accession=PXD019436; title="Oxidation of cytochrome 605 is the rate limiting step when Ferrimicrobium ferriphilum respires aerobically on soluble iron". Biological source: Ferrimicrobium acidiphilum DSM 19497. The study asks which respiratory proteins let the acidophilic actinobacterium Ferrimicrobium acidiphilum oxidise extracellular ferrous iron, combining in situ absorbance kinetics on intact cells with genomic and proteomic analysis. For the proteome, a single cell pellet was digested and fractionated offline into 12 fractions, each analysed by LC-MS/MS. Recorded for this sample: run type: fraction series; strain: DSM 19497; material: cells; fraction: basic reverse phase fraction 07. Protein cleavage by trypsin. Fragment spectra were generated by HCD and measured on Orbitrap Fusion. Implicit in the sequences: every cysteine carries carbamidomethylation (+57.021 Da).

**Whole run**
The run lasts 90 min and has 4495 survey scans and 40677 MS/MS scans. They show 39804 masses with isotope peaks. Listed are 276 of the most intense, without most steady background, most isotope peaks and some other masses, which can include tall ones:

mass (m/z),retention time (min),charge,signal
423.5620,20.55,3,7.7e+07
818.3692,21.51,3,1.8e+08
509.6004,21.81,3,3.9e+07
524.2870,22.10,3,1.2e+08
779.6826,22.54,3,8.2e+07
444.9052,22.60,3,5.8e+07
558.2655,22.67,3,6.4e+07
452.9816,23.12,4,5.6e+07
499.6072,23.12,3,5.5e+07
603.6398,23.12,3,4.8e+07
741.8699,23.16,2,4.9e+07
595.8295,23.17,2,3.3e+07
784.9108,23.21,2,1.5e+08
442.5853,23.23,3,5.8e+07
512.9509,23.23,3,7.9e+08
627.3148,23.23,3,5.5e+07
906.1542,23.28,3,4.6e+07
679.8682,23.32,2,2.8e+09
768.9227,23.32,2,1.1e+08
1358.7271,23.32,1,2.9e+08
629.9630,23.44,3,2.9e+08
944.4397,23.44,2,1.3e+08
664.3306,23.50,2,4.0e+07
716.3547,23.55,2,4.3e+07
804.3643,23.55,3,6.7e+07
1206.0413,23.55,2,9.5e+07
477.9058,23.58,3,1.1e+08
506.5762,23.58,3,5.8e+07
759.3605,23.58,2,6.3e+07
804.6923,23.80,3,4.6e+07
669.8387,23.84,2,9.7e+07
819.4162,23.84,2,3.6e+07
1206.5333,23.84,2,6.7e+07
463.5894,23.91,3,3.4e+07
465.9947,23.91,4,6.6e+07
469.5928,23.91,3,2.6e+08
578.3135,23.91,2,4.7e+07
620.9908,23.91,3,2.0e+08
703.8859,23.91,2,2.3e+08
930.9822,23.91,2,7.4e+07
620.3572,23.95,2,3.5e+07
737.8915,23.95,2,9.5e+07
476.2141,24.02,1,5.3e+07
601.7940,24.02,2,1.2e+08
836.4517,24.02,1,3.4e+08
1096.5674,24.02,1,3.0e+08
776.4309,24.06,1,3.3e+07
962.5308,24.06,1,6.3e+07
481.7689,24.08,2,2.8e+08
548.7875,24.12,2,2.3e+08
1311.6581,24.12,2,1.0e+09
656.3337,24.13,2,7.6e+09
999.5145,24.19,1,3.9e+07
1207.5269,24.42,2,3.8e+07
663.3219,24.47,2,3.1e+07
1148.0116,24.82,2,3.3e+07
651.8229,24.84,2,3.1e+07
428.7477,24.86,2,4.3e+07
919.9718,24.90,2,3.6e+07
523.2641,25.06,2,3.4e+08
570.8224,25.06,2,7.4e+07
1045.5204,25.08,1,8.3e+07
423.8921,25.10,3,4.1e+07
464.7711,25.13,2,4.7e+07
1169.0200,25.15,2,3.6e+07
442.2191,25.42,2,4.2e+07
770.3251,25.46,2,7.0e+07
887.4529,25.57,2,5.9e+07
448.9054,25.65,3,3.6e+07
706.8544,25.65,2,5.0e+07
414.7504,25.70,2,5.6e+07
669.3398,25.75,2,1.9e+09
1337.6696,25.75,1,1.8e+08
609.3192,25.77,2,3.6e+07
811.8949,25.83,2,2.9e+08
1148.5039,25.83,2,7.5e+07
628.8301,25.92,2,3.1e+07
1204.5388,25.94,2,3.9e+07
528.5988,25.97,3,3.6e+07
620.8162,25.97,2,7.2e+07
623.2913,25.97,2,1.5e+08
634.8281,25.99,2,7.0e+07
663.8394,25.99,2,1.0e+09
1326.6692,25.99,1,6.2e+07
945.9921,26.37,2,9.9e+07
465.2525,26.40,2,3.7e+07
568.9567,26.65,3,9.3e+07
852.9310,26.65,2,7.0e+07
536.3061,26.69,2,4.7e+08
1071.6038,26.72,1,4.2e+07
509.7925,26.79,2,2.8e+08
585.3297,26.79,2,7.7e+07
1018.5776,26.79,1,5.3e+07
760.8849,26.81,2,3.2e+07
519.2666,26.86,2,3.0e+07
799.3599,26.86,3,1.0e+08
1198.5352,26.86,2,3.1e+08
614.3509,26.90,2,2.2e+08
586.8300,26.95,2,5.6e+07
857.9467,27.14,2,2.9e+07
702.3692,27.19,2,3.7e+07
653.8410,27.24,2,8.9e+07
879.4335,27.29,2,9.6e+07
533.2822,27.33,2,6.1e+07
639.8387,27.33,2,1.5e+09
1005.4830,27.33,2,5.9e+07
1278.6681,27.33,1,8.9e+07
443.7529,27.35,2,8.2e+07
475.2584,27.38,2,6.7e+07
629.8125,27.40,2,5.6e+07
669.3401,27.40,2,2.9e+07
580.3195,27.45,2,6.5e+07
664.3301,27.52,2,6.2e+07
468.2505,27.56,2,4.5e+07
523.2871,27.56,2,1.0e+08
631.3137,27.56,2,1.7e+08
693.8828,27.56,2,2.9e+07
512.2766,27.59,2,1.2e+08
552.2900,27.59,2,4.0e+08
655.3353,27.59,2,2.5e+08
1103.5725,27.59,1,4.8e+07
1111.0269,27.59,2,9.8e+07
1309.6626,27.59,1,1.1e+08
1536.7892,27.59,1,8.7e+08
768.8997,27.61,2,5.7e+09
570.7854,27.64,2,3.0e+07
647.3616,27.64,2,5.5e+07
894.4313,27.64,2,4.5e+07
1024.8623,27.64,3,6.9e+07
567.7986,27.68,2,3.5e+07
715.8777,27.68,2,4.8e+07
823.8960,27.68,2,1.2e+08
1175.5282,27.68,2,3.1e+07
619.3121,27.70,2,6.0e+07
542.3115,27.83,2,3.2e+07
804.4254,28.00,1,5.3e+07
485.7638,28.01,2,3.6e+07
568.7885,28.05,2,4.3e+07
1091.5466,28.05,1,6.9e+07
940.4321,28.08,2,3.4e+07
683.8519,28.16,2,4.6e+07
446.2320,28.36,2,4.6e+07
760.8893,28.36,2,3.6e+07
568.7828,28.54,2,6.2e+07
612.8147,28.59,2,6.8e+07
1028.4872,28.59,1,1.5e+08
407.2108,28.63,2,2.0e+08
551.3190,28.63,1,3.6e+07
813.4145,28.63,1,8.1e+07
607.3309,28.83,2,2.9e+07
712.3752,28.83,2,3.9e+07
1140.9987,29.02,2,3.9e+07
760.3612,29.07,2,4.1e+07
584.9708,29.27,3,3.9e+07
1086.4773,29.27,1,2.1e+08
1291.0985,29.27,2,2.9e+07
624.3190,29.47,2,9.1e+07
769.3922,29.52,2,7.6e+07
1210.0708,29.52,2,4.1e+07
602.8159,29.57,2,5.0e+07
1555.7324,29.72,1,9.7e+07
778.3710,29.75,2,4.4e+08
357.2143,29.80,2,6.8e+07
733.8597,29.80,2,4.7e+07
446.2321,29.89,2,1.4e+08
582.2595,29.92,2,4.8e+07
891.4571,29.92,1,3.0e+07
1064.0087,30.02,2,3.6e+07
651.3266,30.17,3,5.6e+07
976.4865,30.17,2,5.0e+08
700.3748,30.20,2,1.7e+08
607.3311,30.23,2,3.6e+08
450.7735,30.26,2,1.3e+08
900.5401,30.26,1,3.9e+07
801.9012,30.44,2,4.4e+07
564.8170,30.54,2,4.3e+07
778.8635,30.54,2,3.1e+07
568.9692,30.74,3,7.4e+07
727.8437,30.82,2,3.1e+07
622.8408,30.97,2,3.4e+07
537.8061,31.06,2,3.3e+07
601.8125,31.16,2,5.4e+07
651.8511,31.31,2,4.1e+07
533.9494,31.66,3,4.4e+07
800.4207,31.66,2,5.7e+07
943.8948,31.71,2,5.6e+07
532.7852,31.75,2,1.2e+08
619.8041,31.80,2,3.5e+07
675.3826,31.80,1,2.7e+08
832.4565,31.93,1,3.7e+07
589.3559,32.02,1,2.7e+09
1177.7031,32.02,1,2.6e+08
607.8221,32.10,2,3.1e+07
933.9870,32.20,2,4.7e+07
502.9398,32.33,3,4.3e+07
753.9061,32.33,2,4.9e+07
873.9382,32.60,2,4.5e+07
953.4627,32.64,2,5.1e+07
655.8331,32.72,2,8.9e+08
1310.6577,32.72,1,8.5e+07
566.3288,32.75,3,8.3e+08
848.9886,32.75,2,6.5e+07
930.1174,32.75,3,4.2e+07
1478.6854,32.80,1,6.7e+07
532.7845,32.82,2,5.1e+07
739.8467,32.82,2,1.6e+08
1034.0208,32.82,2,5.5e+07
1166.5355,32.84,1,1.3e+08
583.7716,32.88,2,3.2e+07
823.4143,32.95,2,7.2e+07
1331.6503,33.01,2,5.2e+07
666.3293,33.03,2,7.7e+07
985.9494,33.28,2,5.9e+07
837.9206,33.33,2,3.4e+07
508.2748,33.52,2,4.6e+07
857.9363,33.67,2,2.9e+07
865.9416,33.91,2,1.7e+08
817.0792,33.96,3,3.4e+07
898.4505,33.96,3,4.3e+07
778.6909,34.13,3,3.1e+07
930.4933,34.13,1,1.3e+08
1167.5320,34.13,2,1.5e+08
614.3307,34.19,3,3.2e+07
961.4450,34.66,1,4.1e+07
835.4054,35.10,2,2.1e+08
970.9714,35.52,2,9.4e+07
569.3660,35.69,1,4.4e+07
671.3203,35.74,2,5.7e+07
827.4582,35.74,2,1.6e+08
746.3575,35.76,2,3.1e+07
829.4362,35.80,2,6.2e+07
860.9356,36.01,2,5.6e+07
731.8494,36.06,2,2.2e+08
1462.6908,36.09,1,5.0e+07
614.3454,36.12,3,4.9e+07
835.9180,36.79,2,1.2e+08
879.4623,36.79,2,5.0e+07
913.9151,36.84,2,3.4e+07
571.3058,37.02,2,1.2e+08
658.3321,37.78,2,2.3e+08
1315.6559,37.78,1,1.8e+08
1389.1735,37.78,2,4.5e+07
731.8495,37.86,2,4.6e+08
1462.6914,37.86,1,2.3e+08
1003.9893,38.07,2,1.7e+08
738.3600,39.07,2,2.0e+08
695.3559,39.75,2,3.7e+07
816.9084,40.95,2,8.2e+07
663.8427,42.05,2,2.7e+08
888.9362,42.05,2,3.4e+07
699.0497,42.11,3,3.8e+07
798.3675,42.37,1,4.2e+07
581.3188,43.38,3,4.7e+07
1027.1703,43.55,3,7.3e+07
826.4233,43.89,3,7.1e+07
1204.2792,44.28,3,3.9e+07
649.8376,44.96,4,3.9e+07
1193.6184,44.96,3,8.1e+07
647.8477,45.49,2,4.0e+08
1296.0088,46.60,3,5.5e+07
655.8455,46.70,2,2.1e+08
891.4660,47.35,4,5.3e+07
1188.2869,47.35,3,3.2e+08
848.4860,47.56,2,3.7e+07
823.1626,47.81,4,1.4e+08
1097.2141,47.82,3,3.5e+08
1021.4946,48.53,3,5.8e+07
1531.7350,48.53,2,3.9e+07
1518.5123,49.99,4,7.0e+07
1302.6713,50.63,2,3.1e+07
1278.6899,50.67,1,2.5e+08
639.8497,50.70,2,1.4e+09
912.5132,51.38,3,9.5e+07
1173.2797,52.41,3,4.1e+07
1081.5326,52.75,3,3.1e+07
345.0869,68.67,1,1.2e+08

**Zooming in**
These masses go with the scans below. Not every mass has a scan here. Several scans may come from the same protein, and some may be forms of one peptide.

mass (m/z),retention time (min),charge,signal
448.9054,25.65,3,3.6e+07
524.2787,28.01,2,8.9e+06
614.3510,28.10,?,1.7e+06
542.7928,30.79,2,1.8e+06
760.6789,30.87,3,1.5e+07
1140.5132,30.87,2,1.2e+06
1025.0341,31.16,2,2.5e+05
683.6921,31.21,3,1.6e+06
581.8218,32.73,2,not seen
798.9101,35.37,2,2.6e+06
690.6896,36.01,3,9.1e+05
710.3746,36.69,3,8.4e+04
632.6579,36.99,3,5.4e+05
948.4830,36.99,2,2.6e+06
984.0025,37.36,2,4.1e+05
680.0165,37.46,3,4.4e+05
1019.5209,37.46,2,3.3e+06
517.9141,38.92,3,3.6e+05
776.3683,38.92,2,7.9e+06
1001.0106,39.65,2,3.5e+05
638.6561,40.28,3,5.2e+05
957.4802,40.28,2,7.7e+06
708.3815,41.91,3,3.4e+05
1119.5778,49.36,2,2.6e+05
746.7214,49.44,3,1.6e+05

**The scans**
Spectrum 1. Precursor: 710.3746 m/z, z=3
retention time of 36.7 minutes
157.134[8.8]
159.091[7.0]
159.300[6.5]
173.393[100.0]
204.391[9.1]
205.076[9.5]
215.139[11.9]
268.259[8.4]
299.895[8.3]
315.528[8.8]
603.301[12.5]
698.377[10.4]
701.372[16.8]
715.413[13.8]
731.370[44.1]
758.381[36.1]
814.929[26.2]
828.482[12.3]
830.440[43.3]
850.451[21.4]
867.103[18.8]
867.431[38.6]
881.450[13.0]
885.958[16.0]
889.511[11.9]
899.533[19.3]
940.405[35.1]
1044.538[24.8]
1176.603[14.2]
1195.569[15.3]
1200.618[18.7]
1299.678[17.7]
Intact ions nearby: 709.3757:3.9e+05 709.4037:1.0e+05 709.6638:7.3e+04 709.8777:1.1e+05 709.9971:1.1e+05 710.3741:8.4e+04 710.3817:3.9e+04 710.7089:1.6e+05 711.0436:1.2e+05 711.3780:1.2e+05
Labelled peaks: 603.301 y5; 731.370 y6 +Q; 830.440 y7 +V; 1044.538 y9 +DV; 758.381 y14²⁺; 828.482 b8; 899.533 b9 +A; 1200.618 b12 +N[Deamidated]AD; 1299.678 b13 +V; 698.377 b7-NH3
Best hit: KLGDVTTLAN[Deamidated]ADVVQEIADR (confidence 85%) or anything else (confidence 15%)

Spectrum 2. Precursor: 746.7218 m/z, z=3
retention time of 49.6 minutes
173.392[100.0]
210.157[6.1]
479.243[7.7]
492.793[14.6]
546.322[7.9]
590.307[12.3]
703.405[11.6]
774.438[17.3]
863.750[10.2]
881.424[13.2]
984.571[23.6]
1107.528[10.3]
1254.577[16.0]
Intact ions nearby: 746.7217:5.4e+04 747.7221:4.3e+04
Labelled peaks: 590.307 y5; 703.405 y6 +L; 774.438 y7 +A; 984.571 y9 +PI; 492.793 y9²⁺; 881.424 b8; 1107.528 b10 +PE; 1254.577 b11 +F
Best hit: VAIYM[Oxidation]GMVPEFPIALLACAR (confidence 45%) or VAIYMGM[Oxidation]VPEFPIALLACAR (confidence 45%)
The peaks do not settle the modification site.

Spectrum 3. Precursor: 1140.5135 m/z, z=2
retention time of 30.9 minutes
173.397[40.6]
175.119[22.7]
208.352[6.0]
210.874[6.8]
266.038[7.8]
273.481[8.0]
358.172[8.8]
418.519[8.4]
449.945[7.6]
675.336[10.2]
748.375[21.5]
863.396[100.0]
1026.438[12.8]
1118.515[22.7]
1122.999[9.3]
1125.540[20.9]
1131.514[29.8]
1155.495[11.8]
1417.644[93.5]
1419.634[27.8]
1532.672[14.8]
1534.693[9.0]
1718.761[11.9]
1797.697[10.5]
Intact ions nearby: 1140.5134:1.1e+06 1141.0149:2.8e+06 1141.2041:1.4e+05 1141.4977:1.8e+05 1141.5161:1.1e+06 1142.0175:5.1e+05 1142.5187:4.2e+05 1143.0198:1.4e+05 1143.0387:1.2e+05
Labelled peaks: 175.119 y1 +R; 675.336 y6; 1125.540 y9 +TYW; 1417.644 y11 +YE; 1532.672 y12 +D; 1718.761 y14 +GE; 748.375 b6; 863.396 b7 +D; 1026.438 b8 +Y; 1155.495 b9 +E; 1419.634 b11 +TY; 358.172 y3-NH3; 1131.514 precursor-H2O²⁺
Best hit: IYREGEDYETYWATQAER (confidence 90%)

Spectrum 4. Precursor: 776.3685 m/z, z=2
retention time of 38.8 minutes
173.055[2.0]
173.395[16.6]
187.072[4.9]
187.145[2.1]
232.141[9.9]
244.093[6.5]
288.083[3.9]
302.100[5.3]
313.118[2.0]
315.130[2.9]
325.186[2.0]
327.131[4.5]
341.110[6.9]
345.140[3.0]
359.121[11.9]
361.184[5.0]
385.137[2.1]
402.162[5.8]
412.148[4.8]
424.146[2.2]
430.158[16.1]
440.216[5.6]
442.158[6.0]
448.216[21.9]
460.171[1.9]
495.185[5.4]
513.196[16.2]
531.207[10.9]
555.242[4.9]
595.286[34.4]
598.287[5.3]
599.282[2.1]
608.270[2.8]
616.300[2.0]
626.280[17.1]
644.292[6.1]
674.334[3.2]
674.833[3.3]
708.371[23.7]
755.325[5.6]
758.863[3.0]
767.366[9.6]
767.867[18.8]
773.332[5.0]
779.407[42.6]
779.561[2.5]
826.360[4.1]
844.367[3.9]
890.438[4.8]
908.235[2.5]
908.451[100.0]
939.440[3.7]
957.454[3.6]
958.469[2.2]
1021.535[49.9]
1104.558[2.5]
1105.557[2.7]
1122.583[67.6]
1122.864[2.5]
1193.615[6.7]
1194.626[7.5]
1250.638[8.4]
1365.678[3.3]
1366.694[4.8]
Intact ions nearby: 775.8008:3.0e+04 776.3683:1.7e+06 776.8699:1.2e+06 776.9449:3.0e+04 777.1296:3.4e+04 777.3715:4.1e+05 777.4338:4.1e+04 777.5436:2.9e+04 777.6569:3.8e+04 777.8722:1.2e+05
Labelled peaks: 232.141 y2 +GR; 361.184 y3 +E; 448.216 y4 +S; 595.286 y5 +F; 708.371 y6 +L; 779.407 y7 +A; 908.451 y8 +E; 1021.535 y9 +I; 1122.583 y10 +T; 1193.615 y11 +A; 1250.638 y12 +G; 1365.678 y13 +D; 187.072 b2 +AD; 302.100 b3 +D; 359.121 b4 +G; 430.158 b5 +A; 531.207 b6 +T; 644.292 b7 +I; 773.332 b8 +E; 844.367 b9 +A; 957.454 b10 +L; 890.438 y8-H2O; 1105.557 y10-NH3; 674.334 y13-H2O²⁺; 341.110 b4-H2O; 412.148 b5-H2O; 513.196 b6-H2O; 626.280 b7-H2O; 755.325 b8-H2O; 826.360 b9-H2O; 939.440 b10-H2O; 402.162 a5; 767.366 precursor-H2O²⁺; 173.055 int DG; 244.093 int DGA; 288.083 int DDG; 345.140 int DGAT; 674.833 y13-H2O²⁺ 13C; 1194.626 y11 13C
Best hit: ADDGATIEALFSEGR (confidence 99%)

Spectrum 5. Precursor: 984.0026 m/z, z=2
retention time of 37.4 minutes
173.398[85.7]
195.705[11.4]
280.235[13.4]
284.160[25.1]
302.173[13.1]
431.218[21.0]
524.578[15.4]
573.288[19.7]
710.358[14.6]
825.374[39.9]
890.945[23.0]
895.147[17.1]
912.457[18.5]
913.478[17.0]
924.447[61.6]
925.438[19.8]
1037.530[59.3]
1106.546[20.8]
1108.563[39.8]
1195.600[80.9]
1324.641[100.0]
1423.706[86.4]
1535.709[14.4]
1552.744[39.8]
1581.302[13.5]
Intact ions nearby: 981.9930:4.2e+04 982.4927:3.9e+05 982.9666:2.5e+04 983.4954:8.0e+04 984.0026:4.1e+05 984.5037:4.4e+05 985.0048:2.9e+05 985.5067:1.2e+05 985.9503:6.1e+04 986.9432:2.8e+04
Labelled peaks: 573.288 y6; 710.358 y7 +H; 825.374 y8 +D; 924.447 y9 +V; 1037.530 y10 +L; 1108.563 y11 +A; 1195.600 y12 +S; 1324.641 y13 +E; 1423.706 y14 +V; 1552.744 y15 +E; 302.173 b3 +IST; 284.160 b3-H2O; 912.457 b9-H2O; 431.218 int STLE
Best hit: ISTLEVESALVDHPSVAEA (confidence 99%)

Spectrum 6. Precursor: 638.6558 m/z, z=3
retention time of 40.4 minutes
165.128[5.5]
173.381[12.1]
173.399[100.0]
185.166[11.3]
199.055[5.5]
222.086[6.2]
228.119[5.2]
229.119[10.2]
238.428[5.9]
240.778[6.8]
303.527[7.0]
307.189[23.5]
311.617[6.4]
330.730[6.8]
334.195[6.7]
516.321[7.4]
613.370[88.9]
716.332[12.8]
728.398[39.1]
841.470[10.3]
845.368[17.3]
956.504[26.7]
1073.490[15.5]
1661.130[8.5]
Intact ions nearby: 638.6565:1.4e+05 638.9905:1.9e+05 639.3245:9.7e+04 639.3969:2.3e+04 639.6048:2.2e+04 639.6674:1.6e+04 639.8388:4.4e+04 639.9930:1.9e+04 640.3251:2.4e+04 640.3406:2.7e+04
Labelled peaks: 516.321 y4; 613.370 y5 +P; 307.189 y5²⁺; 728.398 y6 +D; 841.470 y7 +I; 956.504 y8 +D; 716.332 b7; 845.368 b8 +E; 1073.490 b10 +LD; 185.166 a2; 229.119 int ID
Best hit: VIDMAADELDIDPVEIR (confidence 90%)

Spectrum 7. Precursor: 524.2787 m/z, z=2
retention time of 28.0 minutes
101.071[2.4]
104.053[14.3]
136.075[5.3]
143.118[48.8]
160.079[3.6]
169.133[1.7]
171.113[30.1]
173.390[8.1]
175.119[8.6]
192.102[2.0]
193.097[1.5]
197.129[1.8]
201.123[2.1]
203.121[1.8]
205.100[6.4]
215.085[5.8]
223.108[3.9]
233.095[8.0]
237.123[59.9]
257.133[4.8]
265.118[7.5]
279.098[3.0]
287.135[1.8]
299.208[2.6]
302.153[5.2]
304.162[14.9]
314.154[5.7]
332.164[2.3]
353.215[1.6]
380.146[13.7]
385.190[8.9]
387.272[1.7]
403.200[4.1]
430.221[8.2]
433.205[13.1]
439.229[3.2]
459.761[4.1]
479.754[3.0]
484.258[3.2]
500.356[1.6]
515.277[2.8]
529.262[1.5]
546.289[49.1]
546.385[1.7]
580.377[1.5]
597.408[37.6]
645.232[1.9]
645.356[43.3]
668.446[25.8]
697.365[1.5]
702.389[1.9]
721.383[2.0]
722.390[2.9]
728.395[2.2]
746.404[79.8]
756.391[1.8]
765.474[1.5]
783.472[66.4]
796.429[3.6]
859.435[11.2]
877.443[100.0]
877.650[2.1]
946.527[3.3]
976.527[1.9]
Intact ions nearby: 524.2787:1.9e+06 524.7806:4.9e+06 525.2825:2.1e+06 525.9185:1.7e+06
Labelled peaks: 175.119 y1 +R; 304.162 y2 +E; 433.205 y3 +E; 546.289 y4 +L; 645.356 y5 +V; 746.404 y6 +T; 877.443 y7 +M; 439.229 y7²⁺; 171.113 b2 +AV; 302.153 b3 +M; 403.200 b4 +T; 287.135 y2-NH3; 529.262 y4-NH3; 728.395 y6-H2O; 859.435 y7-H2O; 430.221 y7-H2O²⁺; 479.754 y8-H2O²⁺; 385.190 b4-H2O; 484.258 b5-H2O; 143.118 a2; 515.277 precursor-H2O²⁺; 201.123 int TV; 205.100 int MT-CO; 215.085 int MT-H2O; 233.095 int MT; 314.154 int VMT-H2O; 332.164 int VMT; 104.053 immonium M
Best hit: AVMTVLEER (confidence 99%)
Likely interfering peptide: TYDAPIIVR (2+, m/z 524.30): 265.118 b2; 380.146 b3; 387.272 y3; 500.356 y4; 597.408 y5; 668.446 y6; 783.472 y7

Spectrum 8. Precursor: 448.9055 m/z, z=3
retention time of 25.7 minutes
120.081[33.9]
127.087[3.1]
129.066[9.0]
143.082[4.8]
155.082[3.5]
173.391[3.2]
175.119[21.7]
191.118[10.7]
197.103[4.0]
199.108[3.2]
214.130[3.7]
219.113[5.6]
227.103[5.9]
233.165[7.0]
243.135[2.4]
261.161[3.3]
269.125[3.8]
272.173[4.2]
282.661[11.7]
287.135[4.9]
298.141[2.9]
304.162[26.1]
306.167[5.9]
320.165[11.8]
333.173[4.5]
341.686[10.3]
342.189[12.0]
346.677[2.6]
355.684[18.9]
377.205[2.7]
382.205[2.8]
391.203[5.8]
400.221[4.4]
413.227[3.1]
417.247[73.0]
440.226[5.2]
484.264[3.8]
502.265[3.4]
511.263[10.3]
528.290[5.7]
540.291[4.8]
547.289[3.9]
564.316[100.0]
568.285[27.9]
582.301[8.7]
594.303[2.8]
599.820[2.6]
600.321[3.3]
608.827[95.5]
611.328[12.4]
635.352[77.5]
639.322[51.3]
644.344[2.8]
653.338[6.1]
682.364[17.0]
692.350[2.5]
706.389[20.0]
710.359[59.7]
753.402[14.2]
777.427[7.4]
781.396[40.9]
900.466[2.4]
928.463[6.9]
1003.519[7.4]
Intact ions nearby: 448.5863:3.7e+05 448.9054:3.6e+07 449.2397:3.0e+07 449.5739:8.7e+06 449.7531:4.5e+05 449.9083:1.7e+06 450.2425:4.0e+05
Labelled peaks: 175.119 y1 +R; 304.162 y2 +E; 417.247 y3 +L; 564.316 y4 +F; 282.661 y4²⁺; 635.352 y5 +A; 706.389 y6 +A; 777.427 y7 +A; 1003.519 y9 +PE; 502.265 y9²⁺; 608.827 y11²⁺ +GR; 644.344 y12²⁺ +A; 129.066 b2 +GA; 342.189 b4 +GR; 568.285 b6 +PE; 639.322 b7 +A; 320.165 b7²⁺; 710.359 b8 +A; 355.684 b8²⁺; 781.396 b9 +A; 391.203 b9²⁺; 928.463 b10 +F; 287.135 y2-NH3; 400.221 y3-NH3; 547.289 y4-NH3; 599.820 y11-H2O²⁺; 692.350 b8-H2O; 346.677 b8-H2O²⁺; 540.291 a6; 611.328 a7; 682.364 a8; 753.402 a9; 900.466 a10; 143.082 int AA; 191.118 int AF-CO; 199.108 int PE-CO; 214.130 int GR; 219.113 int AF; 227.103 int PE; 233.165 int FL-CO; 243.135 int LE; 261.161 int FL; 298.141 int PEA; 440.226 int GRPE; 120.081 immonium F; 600.321 y11-H2O²⁺ 13C
Best hit: GAGRPEAAAFLER (confidence 99%)

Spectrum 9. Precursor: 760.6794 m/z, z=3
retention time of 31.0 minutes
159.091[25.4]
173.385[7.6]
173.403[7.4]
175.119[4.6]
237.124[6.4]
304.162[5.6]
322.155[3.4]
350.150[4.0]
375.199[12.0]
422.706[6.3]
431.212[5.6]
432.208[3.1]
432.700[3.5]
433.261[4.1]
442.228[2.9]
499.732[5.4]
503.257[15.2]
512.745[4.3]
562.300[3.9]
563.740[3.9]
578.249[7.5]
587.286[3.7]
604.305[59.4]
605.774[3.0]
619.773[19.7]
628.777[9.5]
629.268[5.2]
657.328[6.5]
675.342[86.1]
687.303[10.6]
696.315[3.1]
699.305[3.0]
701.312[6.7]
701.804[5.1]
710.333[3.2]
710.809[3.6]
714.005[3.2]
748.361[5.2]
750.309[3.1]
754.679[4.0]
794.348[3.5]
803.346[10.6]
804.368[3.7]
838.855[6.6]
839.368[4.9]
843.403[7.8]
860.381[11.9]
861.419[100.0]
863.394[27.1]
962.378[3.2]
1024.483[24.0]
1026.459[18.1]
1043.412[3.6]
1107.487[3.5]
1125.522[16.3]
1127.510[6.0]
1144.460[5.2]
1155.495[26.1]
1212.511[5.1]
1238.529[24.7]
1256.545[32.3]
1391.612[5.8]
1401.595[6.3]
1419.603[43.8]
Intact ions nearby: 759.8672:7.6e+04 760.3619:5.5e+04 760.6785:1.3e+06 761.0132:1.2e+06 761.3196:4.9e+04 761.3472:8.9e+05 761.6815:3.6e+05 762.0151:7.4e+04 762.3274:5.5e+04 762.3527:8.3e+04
The same neutral mass as scan 3, at another charge and at about the same time. Recurring here: that scan's b6, b7, b8, b9, b11, y1, y6 and y9.
Labelled peaks: 175.119 y1 +R; 304.162 y2 +E; 375.199 y3 +A; 503.257 y4 +Q; 604.305 y5 +T; 675.342 y6 +A; 861.419 y7 +W; 431.212 y7²⁺; 1024.483 y8 +Y; 512.745 y8²⁺; 1125.522 y9 +T; 433.261 b3 +IYR; 562.300 b4 +E; 748.361 b6 +GE; 863.394 b7 +D; 1026.459 b8 +Y; 1155.495 b9 +E; 578.249 b9²⁺; 1256.545 b10 +T; 628.777 b10²⁺; 1419.603 b11 +Y; 803.346 b12²⁺ +W; 838.855 b13²⁺ +A; 587.286 y5-NH3; 657.328 y6-H2O; 843.403 y7-H2O; 422.706 y7-NH3²⁺; 1238.529 b10-H2O; 619.773 b10-H2O²⁺; 1401.595 b11-H2O; 701.312 b11-H2O²⁺; 701.804 b11-NH3²⁺; 794.348 b12-H2O²⁺; 1391.612 a11; 754.679 precursor-H2O³⁺; 322.155 int YW-CO; 350.150 int YW; 159.091 immonium W
Best hit: IYREGEDYETYWATQAER (confidence 99%)

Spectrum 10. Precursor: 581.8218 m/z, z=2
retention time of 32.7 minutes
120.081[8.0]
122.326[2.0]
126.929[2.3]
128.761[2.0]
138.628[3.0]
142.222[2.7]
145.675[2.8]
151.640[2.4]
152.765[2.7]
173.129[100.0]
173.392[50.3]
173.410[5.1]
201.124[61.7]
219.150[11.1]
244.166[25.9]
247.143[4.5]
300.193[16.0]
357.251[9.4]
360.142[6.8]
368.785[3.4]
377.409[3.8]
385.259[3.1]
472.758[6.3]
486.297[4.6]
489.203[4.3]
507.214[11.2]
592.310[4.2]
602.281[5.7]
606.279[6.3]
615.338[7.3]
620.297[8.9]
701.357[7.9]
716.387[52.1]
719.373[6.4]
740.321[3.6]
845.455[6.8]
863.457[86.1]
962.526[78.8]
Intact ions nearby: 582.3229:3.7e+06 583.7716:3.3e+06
Labelled peaks: 244.166 y2 +PK; 357.251 y3 +L; 486.297 y4 +E; 615.338 y5 +E; 716.387 y6 +T; 863.457 y7 +F; 962.526 y8 +V; 201.124 b2 +SI; 300.193 b3 +V; 845.455 y7-H2O; 472.758 y8-H2O²⁺; 173.129 a2; 219.150 int VF-CO; 247.143 int VF; 360.142 int TEE; 507.214 int FTEE; 120.081 immonium F
Best hit: SIVFTEELPK (confidence 99%)

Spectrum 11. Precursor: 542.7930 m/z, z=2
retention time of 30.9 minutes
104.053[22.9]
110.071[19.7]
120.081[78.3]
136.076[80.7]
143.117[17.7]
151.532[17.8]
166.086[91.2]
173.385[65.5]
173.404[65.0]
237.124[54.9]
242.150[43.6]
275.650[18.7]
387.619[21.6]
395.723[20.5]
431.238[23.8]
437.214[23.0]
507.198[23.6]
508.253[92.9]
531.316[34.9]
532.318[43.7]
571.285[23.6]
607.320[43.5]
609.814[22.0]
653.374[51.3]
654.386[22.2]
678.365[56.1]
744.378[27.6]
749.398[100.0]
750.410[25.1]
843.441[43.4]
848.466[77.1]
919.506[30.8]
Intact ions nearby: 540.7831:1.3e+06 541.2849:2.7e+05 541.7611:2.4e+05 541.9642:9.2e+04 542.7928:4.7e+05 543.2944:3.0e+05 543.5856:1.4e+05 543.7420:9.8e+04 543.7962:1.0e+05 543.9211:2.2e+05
Labelled peaks: 166.086 y1 +F; 237.124 y2 +A; 744.378 y7; 843.441 y8 +V; 242.150 b3 +AGI; 678.365 b7; 749.398 b8 +A; 848.466 b9 +V; 919.506 b10 +A; 437.214 int VAEH; 110.071 immonium H; 120.081 immonium F
Best hit: AGIVAEHAVAF (confidence 99%)

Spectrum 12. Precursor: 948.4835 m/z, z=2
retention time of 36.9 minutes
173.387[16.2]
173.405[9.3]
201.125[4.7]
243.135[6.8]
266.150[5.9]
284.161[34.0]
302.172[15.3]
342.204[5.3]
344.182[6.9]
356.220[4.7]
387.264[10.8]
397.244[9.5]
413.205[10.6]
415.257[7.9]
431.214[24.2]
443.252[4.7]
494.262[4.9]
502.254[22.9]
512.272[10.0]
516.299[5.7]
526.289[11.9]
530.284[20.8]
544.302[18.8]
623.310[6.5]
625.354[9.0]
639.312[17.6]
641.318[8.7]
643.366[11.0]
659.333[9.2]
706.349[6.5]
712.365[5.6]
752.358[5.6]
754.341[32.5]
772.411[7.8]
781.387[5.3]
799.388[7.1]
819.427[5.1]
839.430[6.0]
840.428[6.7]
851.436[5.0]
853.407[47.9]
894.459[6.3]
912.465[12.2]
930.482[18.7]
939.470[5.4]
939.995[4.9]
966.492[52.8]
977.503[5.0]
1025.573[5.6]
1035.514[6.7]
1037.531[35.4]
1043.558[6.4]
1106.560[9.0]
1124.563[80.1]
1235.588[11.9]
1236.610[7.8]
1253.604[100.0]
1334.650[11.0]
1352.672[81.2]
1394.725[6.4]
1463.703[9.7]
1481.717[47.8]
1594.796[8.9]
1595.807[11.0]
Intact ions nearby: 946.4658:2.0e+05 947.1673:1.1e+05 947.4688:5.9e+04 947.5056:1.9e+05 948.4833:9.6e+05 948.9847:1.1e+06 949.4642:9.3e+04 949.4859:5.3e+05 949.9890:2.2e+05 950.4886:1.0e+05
Compared with scan 5, the neutral mass is about 71.04 Da lighter. Recurring here: that scan's b3. Moved by the same mass: scan 5's y6 to 502.254 (y5 here), y7 to 639.312 (y6 here), y8 to 754.341 (y7 here), y9 to 853.407 (y8 here), y10 to 966.492 (y9 here).
Labelled peaks: 502.254 y5; 639.312 y6 +H; 754.341 y7 +D; 853.407 y8 +V; 966.492 y9 +L; 1037.531 y10 +A; 1124.563 y11 +S; 1253.604 y12 +E; 1352.672 y13 +V; 1481.717 y14 +E; 1594.796 y15 +L; 201.125 b2 +IS; 302.172 b3 +T; 415.257 b4 +L; 544.302 b5 +E; 643.366 b6 +V; 772.411 b7 +E; 930.482 b9 +SA; 1043.558 b10 +L; 1394.725 b13 +VDH; 1106.560 y11-H2O; 1235.588 y12-H2O; 1463.703 y14-H2O; 284.161 b3-H2O; 397.244 b4-H2O; 526.289 b5-H2O; 625.354 b6-H2O; 912.465 b9-H2O; 387.264 a4; 243.135 int LE; 342.204 int LEV; 344.182 int TLE; 431.214 int STLE; 443.252 int TLEV; 1595.807 y15 13C
Best hit: ISTLEVESALVDHPSVAE (confidence 99%)

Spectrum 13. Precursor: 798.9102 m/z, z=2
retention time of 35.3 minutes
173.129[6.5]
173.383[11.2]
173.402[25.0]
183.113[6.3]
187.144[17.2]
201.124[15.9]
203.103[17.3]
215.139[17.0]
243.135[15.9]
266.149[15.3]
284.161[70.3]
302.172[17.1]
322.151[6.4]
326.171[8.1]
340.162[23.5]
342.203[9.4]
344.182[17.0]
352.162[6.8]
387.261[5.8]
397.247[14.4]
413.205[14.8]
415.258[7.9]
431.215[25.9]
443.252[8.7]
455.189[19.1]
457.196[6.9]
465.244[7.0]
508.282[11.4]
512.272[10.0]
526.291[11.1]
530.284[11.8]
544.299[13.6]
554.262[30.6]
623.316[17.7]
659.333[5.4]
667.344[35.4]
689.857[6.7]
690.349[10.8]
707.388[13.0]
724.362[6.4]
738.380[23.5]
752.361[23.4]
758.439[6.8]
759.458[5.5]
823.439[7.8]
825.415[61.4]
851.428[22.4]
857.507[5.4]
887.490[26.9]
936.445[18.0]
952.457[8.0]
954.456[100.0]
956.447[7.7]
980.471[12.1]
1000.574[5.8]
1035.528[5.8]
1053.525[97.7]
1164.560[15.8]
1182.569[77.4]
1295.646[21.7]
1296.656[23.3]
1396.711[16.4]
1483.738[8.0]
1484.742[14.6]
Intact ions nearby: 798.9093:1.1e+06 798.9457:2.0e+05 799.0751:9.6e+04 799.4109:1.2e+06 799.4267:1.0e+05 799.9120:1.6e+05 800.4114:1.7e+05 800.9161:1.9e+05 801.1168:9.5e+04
Compared with scan 12, this peptide measures about 299.15 Da lighter. Shared peaks include scan 12's b2, b3, b4 and b5. Moved by the same mass: that scan's y5 to 203.103 (y2 here), y6 to 340.162 (y3 here), y7 to 455.189 (y4 here), y8 to 554.262 (y5 here), y9 to 667.344 (y6 here).
Labelled peaks: 203.103 y2 +PS; 340.162 y3 +H; 455.189 y4 +D; 554.262 y5 +V; 667.344 y6 +L; 738.380 y7 +A; 825.415 y8 +S; 413.205 y8²⁺; 954.456 y9 +E; 1053.525 y10 +V; 1182.569 y11 +E; 1295.646 y12 +L; 1396.711 y13 +T; 1483.738 y14 +S; 201.124 b2 +IS; 302.172 b3 +T; 415.258 b4 +L; 544.299 b5 +E; 322.151 y3-H2O; 936.445 y9-H2O; 1164.560 y11-H2O; 183.113 b2-H2O; 284.161 b3-H2O; 397.247 b4-H2O; 526.291 b5-H2O; 173.129 a2; 387.261 a4; 187.144 int TL-CO; 215.139 int TL; 243.135 int LE; 326.171 int TLE-H2O; 342.203 int LEV; 344.182 int TLE; 352.162 int VDH; 431.215 int STLE; 443.252 int TLEV; 465.244 int LVDH; 1296.656 y12 13C
Best hit: ISTLEVESALVDHPS (confidence 99%)

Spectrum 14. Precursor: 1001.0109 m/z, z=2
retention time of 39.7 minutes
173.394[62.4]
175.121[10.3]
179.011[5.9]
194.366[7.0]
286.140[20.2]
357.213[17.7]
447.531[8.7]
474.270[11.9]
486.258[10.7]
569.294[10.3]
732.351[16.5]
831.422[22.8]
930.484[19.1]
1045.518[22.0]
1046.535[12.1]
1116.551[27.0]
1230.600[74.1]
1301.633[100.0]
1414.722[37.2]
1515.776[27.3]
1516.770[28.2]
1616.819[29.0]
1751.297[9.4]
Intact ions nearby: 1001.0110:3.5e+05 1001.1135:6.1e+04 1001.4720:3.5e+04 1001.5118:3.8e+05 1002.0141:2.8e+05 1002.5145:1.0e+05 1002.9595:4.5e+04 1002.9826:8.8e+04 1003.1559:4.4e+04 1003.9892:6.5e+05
Labelled peaks: 175.121 y1 +R; 474.270 y4 +IAD; 732.351 y6 +Q[Deamidated]E; 831.422 y7 +V; 930.484 y8 +V; 1045.518 y9 +D; 1116.551 y10 +A; 1230.600 y11 +N; 1301.633 y12 +A; 1414.722 y13 +L; 1515.776 y14 +T; 1616.819 y15 +T; 286.140 b3 +LGD; 486.258 b5 +VT; 569.294 b6-H2O; 1516.770 y14 13C
Best hit: LGDVTTLANADVVQ[Deamidated]EIADR (confidence 95%)

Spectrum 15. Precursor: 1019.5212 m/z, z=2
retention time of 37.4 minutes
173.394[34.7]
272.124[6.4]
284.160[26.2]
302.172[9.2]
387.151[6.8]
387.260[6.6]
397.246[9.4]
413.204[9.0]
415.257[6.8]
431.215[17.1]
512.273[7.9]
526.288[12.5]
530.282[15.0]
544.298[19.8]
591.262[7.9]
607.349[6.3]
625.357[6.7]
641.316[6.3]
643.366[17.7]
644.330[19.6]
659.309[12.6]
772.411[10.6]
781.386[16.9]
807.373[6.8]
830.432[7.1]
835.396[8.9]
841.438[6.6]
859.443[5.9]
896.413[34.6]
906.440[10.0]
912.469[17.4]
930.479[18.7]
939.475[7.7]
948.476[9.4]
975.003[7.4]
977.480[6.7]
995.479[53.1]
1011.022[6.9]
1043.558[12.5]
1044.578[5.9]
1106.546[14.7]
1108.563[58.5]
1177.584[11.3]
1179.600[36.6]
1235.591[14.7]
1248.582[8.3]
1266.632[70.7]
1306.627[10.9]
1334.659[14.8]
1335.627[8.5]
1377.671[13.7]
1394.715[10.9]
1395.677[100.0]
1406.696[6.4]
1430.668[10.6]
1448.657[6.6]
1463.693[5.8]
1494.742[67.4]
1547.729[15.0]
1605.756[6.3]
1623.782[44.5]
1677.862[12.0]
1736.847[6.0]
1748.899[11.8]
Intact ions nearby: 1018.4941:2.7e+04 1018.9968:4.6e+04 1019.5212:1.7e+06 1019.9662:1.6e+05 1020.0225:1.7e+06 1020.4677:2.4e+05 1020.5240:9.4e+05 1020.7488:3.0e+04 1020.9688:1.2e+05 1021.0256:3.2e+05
Relative to scan 5, the neutral mass is about 71.04 Da heavier. Recurring here: scan 5's b3. Moved by the same mass: that scan's y6 to 644.330 (y7 here), y7 to 781.386 (y8 here), y8 to 896.413 (y9 here), y9 to 995.479 (y10 here), y10 to 1108.563 (y11 here).
Labelled peaks: 644.330 y7; 781.386 y8 +H; 896.413 y9 +D; 995.479 y10 +V; 1108.563 y11 +L; 1179.600 y12 +A; 1266.632 y13 +S; 1395.677 y14 +E; 1494.742 y15 +V; 1623.782 y16 +E; 1736.847 y17 +L; 302.172 b3 +IST; 415.257 b4 +L; 544.298 b5 +E; 643.366 b6 +V; 772.411 b7 +E; 859.443 b8 +S; 930.479 b9 +A; 1043.558 b10 +L; 1394.715 b13 +VDH; 1677.862 b16 +PSV; 1748.899 b17 +A; 939.475 b18²⁺ +E; 975.003 b19²⁺ +A; 272.124 y3-H2O; 977.480 y10-H2O; 1377.671 y14-H2O; 1605.756 y16-H2O; 284.160 b3-H2O; 397.246 b4-H2O; 526.288 b5-H2O; 625.357 b6-H2O; 841.438 b8-H2O; 912.469 b9-H2O; 830.432 b16-H2O²⁺; 387.260 a4; 1011.022 precursor-NH3²⁺; 431.215 int STLE
Best hit: ISTLEVESALVDHPSVAEAA (confidence 99%)

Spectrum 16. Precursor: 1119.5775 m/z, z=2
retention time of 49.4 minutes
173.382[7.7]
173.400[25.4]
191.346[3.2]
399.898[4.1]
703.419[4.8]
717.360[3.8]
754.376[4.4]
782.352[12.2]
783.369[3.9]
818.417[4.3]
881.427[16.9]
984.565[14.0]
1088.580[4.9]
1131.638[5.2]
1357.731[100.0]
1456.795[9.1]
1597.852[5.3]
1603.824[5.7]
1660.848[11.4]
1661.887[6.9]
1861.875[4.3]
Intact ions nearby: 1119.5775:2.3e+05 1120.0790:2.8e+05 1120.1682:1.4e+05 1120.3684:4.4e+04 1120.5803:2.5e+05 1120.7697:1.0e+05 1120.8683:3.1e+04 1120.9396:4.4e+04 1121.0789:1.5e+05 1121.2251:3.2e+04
Labelled peaks: 984.565 y9; 1131.638 y10 +F; 1357.731 y12 +PE; 1456.795 y13 +V; 1603.824 y14 +M[Oxidation]; 1660.848 y15 +G; 782.352 b7; 881.427 b8 +V
Best hit: VAIYMGM[Oxidation]VPEFPIALLACAR (confidence 85%) or anything else (confidence 15%)

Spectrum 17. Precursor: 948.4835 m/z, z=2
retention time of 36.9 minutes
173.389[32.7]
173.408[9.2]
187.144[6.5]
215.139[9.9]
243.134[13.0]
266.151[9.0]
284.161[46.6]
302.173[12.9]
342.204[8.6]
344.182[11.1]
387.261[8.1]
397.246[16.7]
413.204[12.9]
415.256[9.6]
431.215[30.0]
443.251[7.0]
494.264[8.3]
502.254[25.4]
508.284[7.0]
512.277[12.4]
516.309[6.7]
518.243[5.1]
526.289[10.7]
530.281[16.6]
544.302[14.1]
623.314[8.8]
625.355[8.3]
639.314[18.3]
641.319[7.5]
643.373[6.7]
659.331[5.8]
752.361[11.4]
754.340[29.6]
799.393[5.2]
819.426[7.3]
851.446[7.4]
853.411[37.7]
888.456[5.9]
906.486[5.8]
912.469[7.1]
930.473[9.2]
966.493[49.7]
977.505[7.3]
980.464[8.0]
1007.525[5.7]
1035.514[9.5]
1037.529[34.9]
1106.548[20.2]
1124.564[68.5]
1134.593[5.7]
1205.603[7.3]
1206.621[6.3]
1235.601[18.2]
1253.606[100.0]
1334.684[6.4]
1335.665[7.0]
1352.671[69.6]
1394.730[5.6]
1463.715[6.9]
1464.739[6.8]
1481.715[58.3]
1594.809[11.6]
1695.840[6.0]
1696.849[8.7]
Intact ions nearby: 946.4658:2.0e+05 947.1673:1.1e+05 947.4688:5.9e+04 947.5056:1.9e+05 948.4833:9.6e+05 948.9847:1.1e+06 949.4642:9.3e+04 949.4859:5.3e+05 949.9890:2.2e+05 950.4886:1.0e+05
Same precursor as scan 12 and at about the same time. Shared peaks include that scan's y8, y9, y10, y11, y12, y13, y14 and y15.
Labelled peaks: 502.254 y5; 639.314 y6 +H; 754.340 y7 +D; 853.411 y8 +V; 966.493 y9 +L; 1037.529 y10 +A; 1124.564 y11 +S; 1253.606 y12 +E; 1352.671 y13 +V; 1481.715 y14 +E; 1594.809 y15 +L; 1695.840 y16 +T; 302.173 b3 +IST; 415.256 b4 +L; 544.302 b5 +E; 643.373 b6 +V; 930.473 b9 +ESA; 1394.730 b13; 1106.548 y11-H2O; 1235.601 y12-H2O; 1334.684 y13-H2O; 1463.715 y14-H2O; 284.161 b3-H2O; 397.246 b4-H2O; 526.289 b5-H2O; 625.355 b6-H2O; 912.469 b9-H2O; 387.261 a4; 516.309 a5; 187.144 int TL-CO; 215.139 int TL; 243.134 int LE; 342.204 int LEV; 344.182 int TLE; 431.215 int STLE; 443.251 int TLEV; 1696.849 y16 13C
Best hit: ISTLEVESALVDHPSVAE (confidence 99%)

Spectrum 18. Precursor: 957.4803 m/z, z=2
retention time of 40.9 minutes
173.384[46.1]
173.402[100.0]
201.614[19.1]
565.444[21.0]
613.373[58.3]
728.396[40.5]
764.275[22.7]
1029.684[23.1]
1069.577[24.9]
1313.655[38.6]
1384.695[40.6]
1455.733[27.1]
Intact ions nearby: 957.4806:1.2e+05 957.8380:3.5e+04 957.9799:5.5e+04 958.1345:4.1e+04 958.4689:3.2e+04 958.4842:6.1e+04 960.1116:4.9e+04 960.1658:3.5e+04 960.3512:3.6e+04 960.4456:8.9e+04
Labelled peaks: 613.373 y5; 728.396 y6 +D; 1069.577 y9 +LDI; 1313.655 y11 +DE; 1384.695 y12 +A; 1455.733 y13 +A
Best hit: VIDMAADELDIDPVEIR (confidence 90%)

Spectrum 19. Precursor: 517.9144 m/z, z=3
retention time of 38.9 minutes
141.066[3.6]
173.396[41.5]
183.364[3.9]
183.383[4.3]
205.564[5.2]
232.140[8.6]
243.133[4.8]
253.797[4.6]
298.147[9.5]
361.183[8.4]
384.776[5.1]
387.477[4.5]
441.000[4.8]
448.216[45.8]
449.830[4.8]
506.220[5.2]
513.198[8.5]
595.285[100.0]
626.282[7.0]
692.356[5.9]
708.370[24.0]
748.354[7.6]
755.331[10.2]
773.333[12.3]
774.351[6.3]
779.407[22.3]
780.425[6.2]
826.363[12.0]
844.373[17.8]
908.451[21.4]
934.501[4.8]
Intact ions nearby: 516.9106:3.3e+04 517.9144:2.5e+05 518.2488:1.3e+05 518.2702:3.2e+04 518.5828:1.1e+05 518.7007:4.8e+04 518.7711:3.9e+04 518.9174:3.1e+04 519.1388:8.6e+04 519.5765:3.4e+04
The same neutral mass as scan 4, in a different charge state and at about the same time. Recurring here: that scan's b9, y2, y3, y4, y5, y6, y7 and y8.
Labelled peaks: 232.140 y2 +GR; 361.183 y3 +E; 448.216 y4 +S; 595.285 y5 +F; 298.147 y5²⁺; 708.370 y6 +L; 779.407 y7 +A; 908.451 y8 +E; 773.333 b8; 844.373 b9 +A; 513.198 b6-H2O; 626.282 b7-H2O; 826.363 b9-H2O; 243.133 int IE
Best hit: ADDGATIEALFSEGR (confidence 99%)

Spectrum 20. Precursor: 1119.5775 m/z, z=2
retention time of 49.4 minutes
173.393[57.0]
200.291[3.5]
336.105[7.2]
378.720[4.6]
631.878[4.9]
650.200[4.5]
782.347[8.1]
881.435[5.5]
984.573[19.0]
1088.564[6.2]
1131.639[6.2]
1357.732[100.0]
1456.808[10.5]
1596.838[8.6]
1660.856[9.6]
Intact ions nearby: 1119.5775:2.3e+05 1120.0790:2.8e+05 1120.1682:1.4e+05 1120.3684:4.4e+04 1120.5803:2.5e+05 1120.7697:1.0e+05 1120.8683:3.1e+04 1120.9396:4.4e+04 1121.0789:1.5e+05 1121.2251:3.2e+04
The same precursor as scan 16 and at about the same time. The peaks in common include that scan's b7, b8, y9, y10, y12, y13 and y15.
Labelled peaks: 984.573 y9; 1131.639 y10 +F; 1357.732 y12 +PE; 1456.808 y13 +V; 1660.856 y15 +GM[Oxidation]; 782.347 b7; 881.435 b8 +V; 336.105 int MGM[Oxidation]
Best hit: VAIYMGM[Oxidation]VPEFPIALLACAR (confidence 75%) or VAIYM[Oxidation]GMVPEFPIALLACAR (confidence 15%)
The peaks do not settle the modification site.

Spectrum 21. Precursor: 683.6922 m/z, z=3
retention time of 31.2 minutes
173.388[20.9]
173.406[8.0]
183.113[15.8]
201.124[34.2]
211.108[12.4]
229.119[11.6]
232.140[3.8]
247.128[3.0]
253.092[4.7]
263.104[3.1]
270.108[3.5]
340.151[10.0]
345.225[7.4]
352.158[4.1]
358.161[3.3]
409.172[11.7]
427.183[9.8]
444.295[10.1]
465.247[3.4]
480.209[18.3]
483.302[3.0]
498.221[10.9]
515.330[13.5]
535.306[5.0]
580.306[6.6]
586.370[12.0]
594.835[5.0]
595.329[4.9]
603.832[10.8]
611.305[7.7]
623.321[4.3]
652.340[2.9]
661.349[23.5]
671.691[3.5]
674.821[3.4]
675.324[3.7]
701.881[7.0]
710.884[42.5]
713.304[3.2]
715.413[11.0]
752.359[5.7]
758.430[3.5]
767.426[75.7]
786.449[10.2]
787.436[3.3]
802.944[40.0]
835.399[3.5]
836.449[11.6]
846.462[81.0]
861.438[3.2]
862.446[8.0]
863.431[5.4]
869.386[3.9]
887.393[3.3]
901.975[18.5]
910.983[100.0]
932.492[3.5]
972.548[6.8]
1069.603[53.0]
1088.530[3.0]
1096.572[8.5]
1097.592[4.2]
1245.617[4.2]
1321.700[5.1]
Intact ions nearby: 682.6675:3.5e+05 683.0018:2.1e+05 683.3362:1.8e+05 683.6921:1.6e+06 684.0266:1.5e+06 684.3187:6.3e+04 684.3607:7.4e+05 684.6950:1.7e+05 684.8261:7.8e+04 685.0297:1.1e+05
Labelled peaks: 232.140 y2 +GR; 345.225 y3 +I; 444.295 y4 +V; 515.330 y5 +A; 586.370 y6 +A; 715.413 y7 +E; 786.449 y8 +A; 972.548 y10 +SV; 1069.603 y11 +P; 535.306 y11²⁺; 603.832 y12²⁺ +H; 1321.700 y13 +D; 661.349 y13²⁺; 710.884 y14²⁺ +V; 767.426 y15²⁺ +L; 802.944 y16²⁺ +A; 846.462 y17²⁺ +S; 910.983 y18²⁺ +E; 229.119 b2 +EV; 358.161 b3 +E; 594.835 y12-H2O²⁺; 652.340 y13-H2O²⁺; 701.881 y14-H2O²⁺; 901.975 y18-H2O²⁺; 211.108 b2-H2O; 340.151 b3-H2O; 427.183 b4-H2O; 498.221 b5-H2O; 611.305 b6-H2O; 1245.617 b12-H2O; 201.124 a2; 253.092 int DH; 465.247 int LVDH
Best hit: EVESALVDHPSVAEAAVIGR (confidence 99%)

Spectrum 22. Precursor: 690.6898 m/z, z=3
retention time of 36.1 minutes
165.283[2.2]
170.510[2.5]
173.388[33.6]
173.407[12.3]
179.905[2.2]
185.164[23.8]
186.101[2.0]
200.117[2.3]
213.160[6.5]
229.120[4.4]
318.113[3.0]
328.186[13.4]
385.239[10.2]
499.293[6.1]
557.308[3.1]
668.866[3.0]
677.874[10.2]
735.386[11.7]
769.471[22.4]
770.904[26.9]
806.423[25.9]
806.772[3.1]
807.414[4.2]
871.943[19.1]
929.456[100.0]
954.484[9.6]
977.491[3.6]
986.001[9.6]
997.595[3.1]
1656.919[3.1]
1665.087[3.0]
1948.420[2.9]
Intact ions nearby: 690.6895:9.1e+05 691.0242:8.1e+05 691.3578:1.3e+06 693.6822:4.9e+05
Labelled peaks: 769.471 y6; 385.239 y6²⁺; 499.293 y8²⁺ +ID; 677.874 y11²⁺ +ELD; 735.386 y12²⁺ +D; 770.904 y13²⁺ +A; 806.423 y14²⁺ +A; 871.943 y15²⁺ +M; 929.456 y16²⁺ +D; 986.001 y17²⁺ +I; 213.160 b2 +VI; 328.186 b3 +D; 668.866 y11-H2O²⁺; 977.491 y17-NH3²⁺; 185.164 a2; 229.120 int ID; 318.113 int DMA
Best hit: VIDMAADELDIDPVEIRR (confidence 99%)

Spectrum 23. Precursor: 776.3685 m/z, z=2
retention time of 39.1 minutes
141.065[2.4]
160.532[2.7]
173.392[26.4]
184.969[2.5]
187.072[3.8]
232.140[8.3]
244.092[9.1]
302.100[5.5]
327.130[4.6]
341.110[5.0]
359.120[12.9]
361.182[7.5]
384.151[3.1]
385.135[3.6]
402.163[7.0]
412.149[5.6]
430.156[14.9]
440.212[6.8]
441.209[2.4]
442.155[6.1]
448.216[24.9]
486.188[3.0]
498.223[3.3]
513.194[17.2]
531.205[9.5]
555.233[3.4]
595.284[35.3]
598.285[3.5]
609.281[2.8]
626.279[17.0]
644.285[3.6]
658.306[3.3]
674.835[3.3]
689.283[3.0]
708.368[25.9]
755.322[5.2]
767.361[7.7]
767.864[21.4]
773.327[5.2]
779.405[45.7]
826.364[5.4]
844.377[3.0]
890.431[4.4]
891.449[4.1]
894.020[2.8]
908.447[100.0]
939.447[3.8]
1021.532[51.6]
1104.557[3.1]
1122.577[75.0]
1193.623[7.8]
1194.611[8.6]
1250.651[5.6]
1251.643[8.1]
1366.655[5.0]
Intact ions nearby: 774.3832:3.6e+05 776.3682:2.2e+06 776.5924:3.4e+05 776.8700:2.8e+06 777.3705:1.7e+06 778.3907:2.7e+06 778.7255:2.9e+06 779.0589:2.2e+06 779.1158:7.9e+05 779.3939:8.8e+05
Same precursor as scan 4 and at about the same time. Shared peaks include scan 4's y5, y6, y7, y8, y9, y10, y11 and y12.
Labelled peaks: 232.140 y2 +GR; 361.182 y3 +E; 448.216 y4 +S; 595.284 y5 +F; 708.368 y6 +L; 779.405 y7 +A; 908.447 y8 +E; 1021.532 y9 +I; 1122.577 y10 +T; 1193.623 y11 +A; 1250.651 y12 +G; 187.072 b2 +AD; 302.100 b3 +D; 359.120 b4 +G; 430.156 b5 +A; 531.205 b6 +T; 644.285 b7 +I; 773.327 b8 +E; 844.377 b9 +A; 890.431 y8-H2O; 341.110 b4-H2O; 412.149 b5-H2O; 513.194 b6-H2O; 626.279 b7-H2O; 755.322 b8-H2O; 826.364 b9-H2O; 939.447 b10-H2O; 402.163 a5; 767.361 precursor-H2O²⁺; 244.092 int DGA
Best hit: ADDGATIEALFSEGR (confidence 99%)

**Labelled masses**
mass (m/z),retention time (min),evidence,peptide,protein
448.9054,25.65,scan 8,GAGRPEAAAFLER,cutL4
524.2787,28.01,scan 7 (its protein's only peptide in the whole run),AVMTVLEER,Nucleotide-binding protein FEAC_04310 (A0A0D8FYQ6) (rests on one peptide)
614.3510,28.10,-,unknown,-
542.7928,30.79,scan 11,AGIVAEHAVAF,cutL4
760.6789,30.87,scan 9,IYREGEDYETYWATQAER,acsA2
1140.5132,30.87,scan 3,IYREGEDYETYWATQAER,acsA2
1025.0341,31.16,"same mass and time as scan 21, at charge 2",EVESALVDHPSVAEAAVIGR,acsA2
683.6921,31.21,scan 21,EVESALVDHPSVAEAAVIGR,acsA2
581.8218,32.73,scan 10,SIVFTEELPK,acsA2
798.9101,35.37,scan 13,ISTLEVESALVDHPS,acsA2
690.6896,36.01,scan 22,VIDMAADELDIDPVEIRR,cutL4
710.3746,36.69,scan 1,KLGDVTTLAN[Deamidated]ADVVQEIADR,acsA2
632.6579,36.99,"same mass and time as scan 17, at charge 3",ISTLEVESALVDHPSVAE,acsA2
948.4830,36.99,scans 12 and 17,ISTLEVESALVDHPSVAE,acsA2
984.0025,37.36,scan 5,ISTLEVESALVDHPSVAEA,acsA2
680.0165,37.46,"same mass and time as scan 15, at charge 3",ISTLEVESALVDHPSVAEAA,acsA2
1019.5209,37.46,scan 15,ISTLEVESALVDHPSVAEAA,acsA2
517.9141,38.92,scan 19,ADDGATIEALFSEGR,acsA2
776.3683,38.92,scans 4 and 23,ADDGATIEALFSEGR,acsA2
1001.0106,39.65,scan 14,LGDVTTLANADVVQ[Deamidated]EIADR,acsA2
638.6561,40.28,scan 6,VIDMAADELDIDPVEIR,cutL4
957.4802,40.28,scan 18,VIDMAADELDIDPVEIR,cutL4
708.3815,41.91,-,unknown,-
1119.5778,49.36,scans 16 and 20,VAIYMGM[Oxidation]VPEFPIALLACAR,acsA2
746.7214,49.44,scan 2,VAIYM[Oxidation]GMVPEFPIALLACAR (site uncertain),acsA2

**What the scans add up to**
- Scans 1, 2, 3, 4, 5, 9, 10, 12, 13, 14, 15, 16, 17, 19, 20, 21 and 23: 11 peptides of Acetate--CoA ligase (acsA2, A0A0D8FRT3). These scans cover residues 2-16, 35-52, 138-157, 534-557, 602-611 and 630-649 of its 659 residues.
- Scans 6, 8, 11, 18 and 22: 4 peptides of Carbon monoxide dehydrogenase large chain (cutL4, A0A0D8FQ56). These scans cover residues 248-258 and 359-389 of its 792 residues.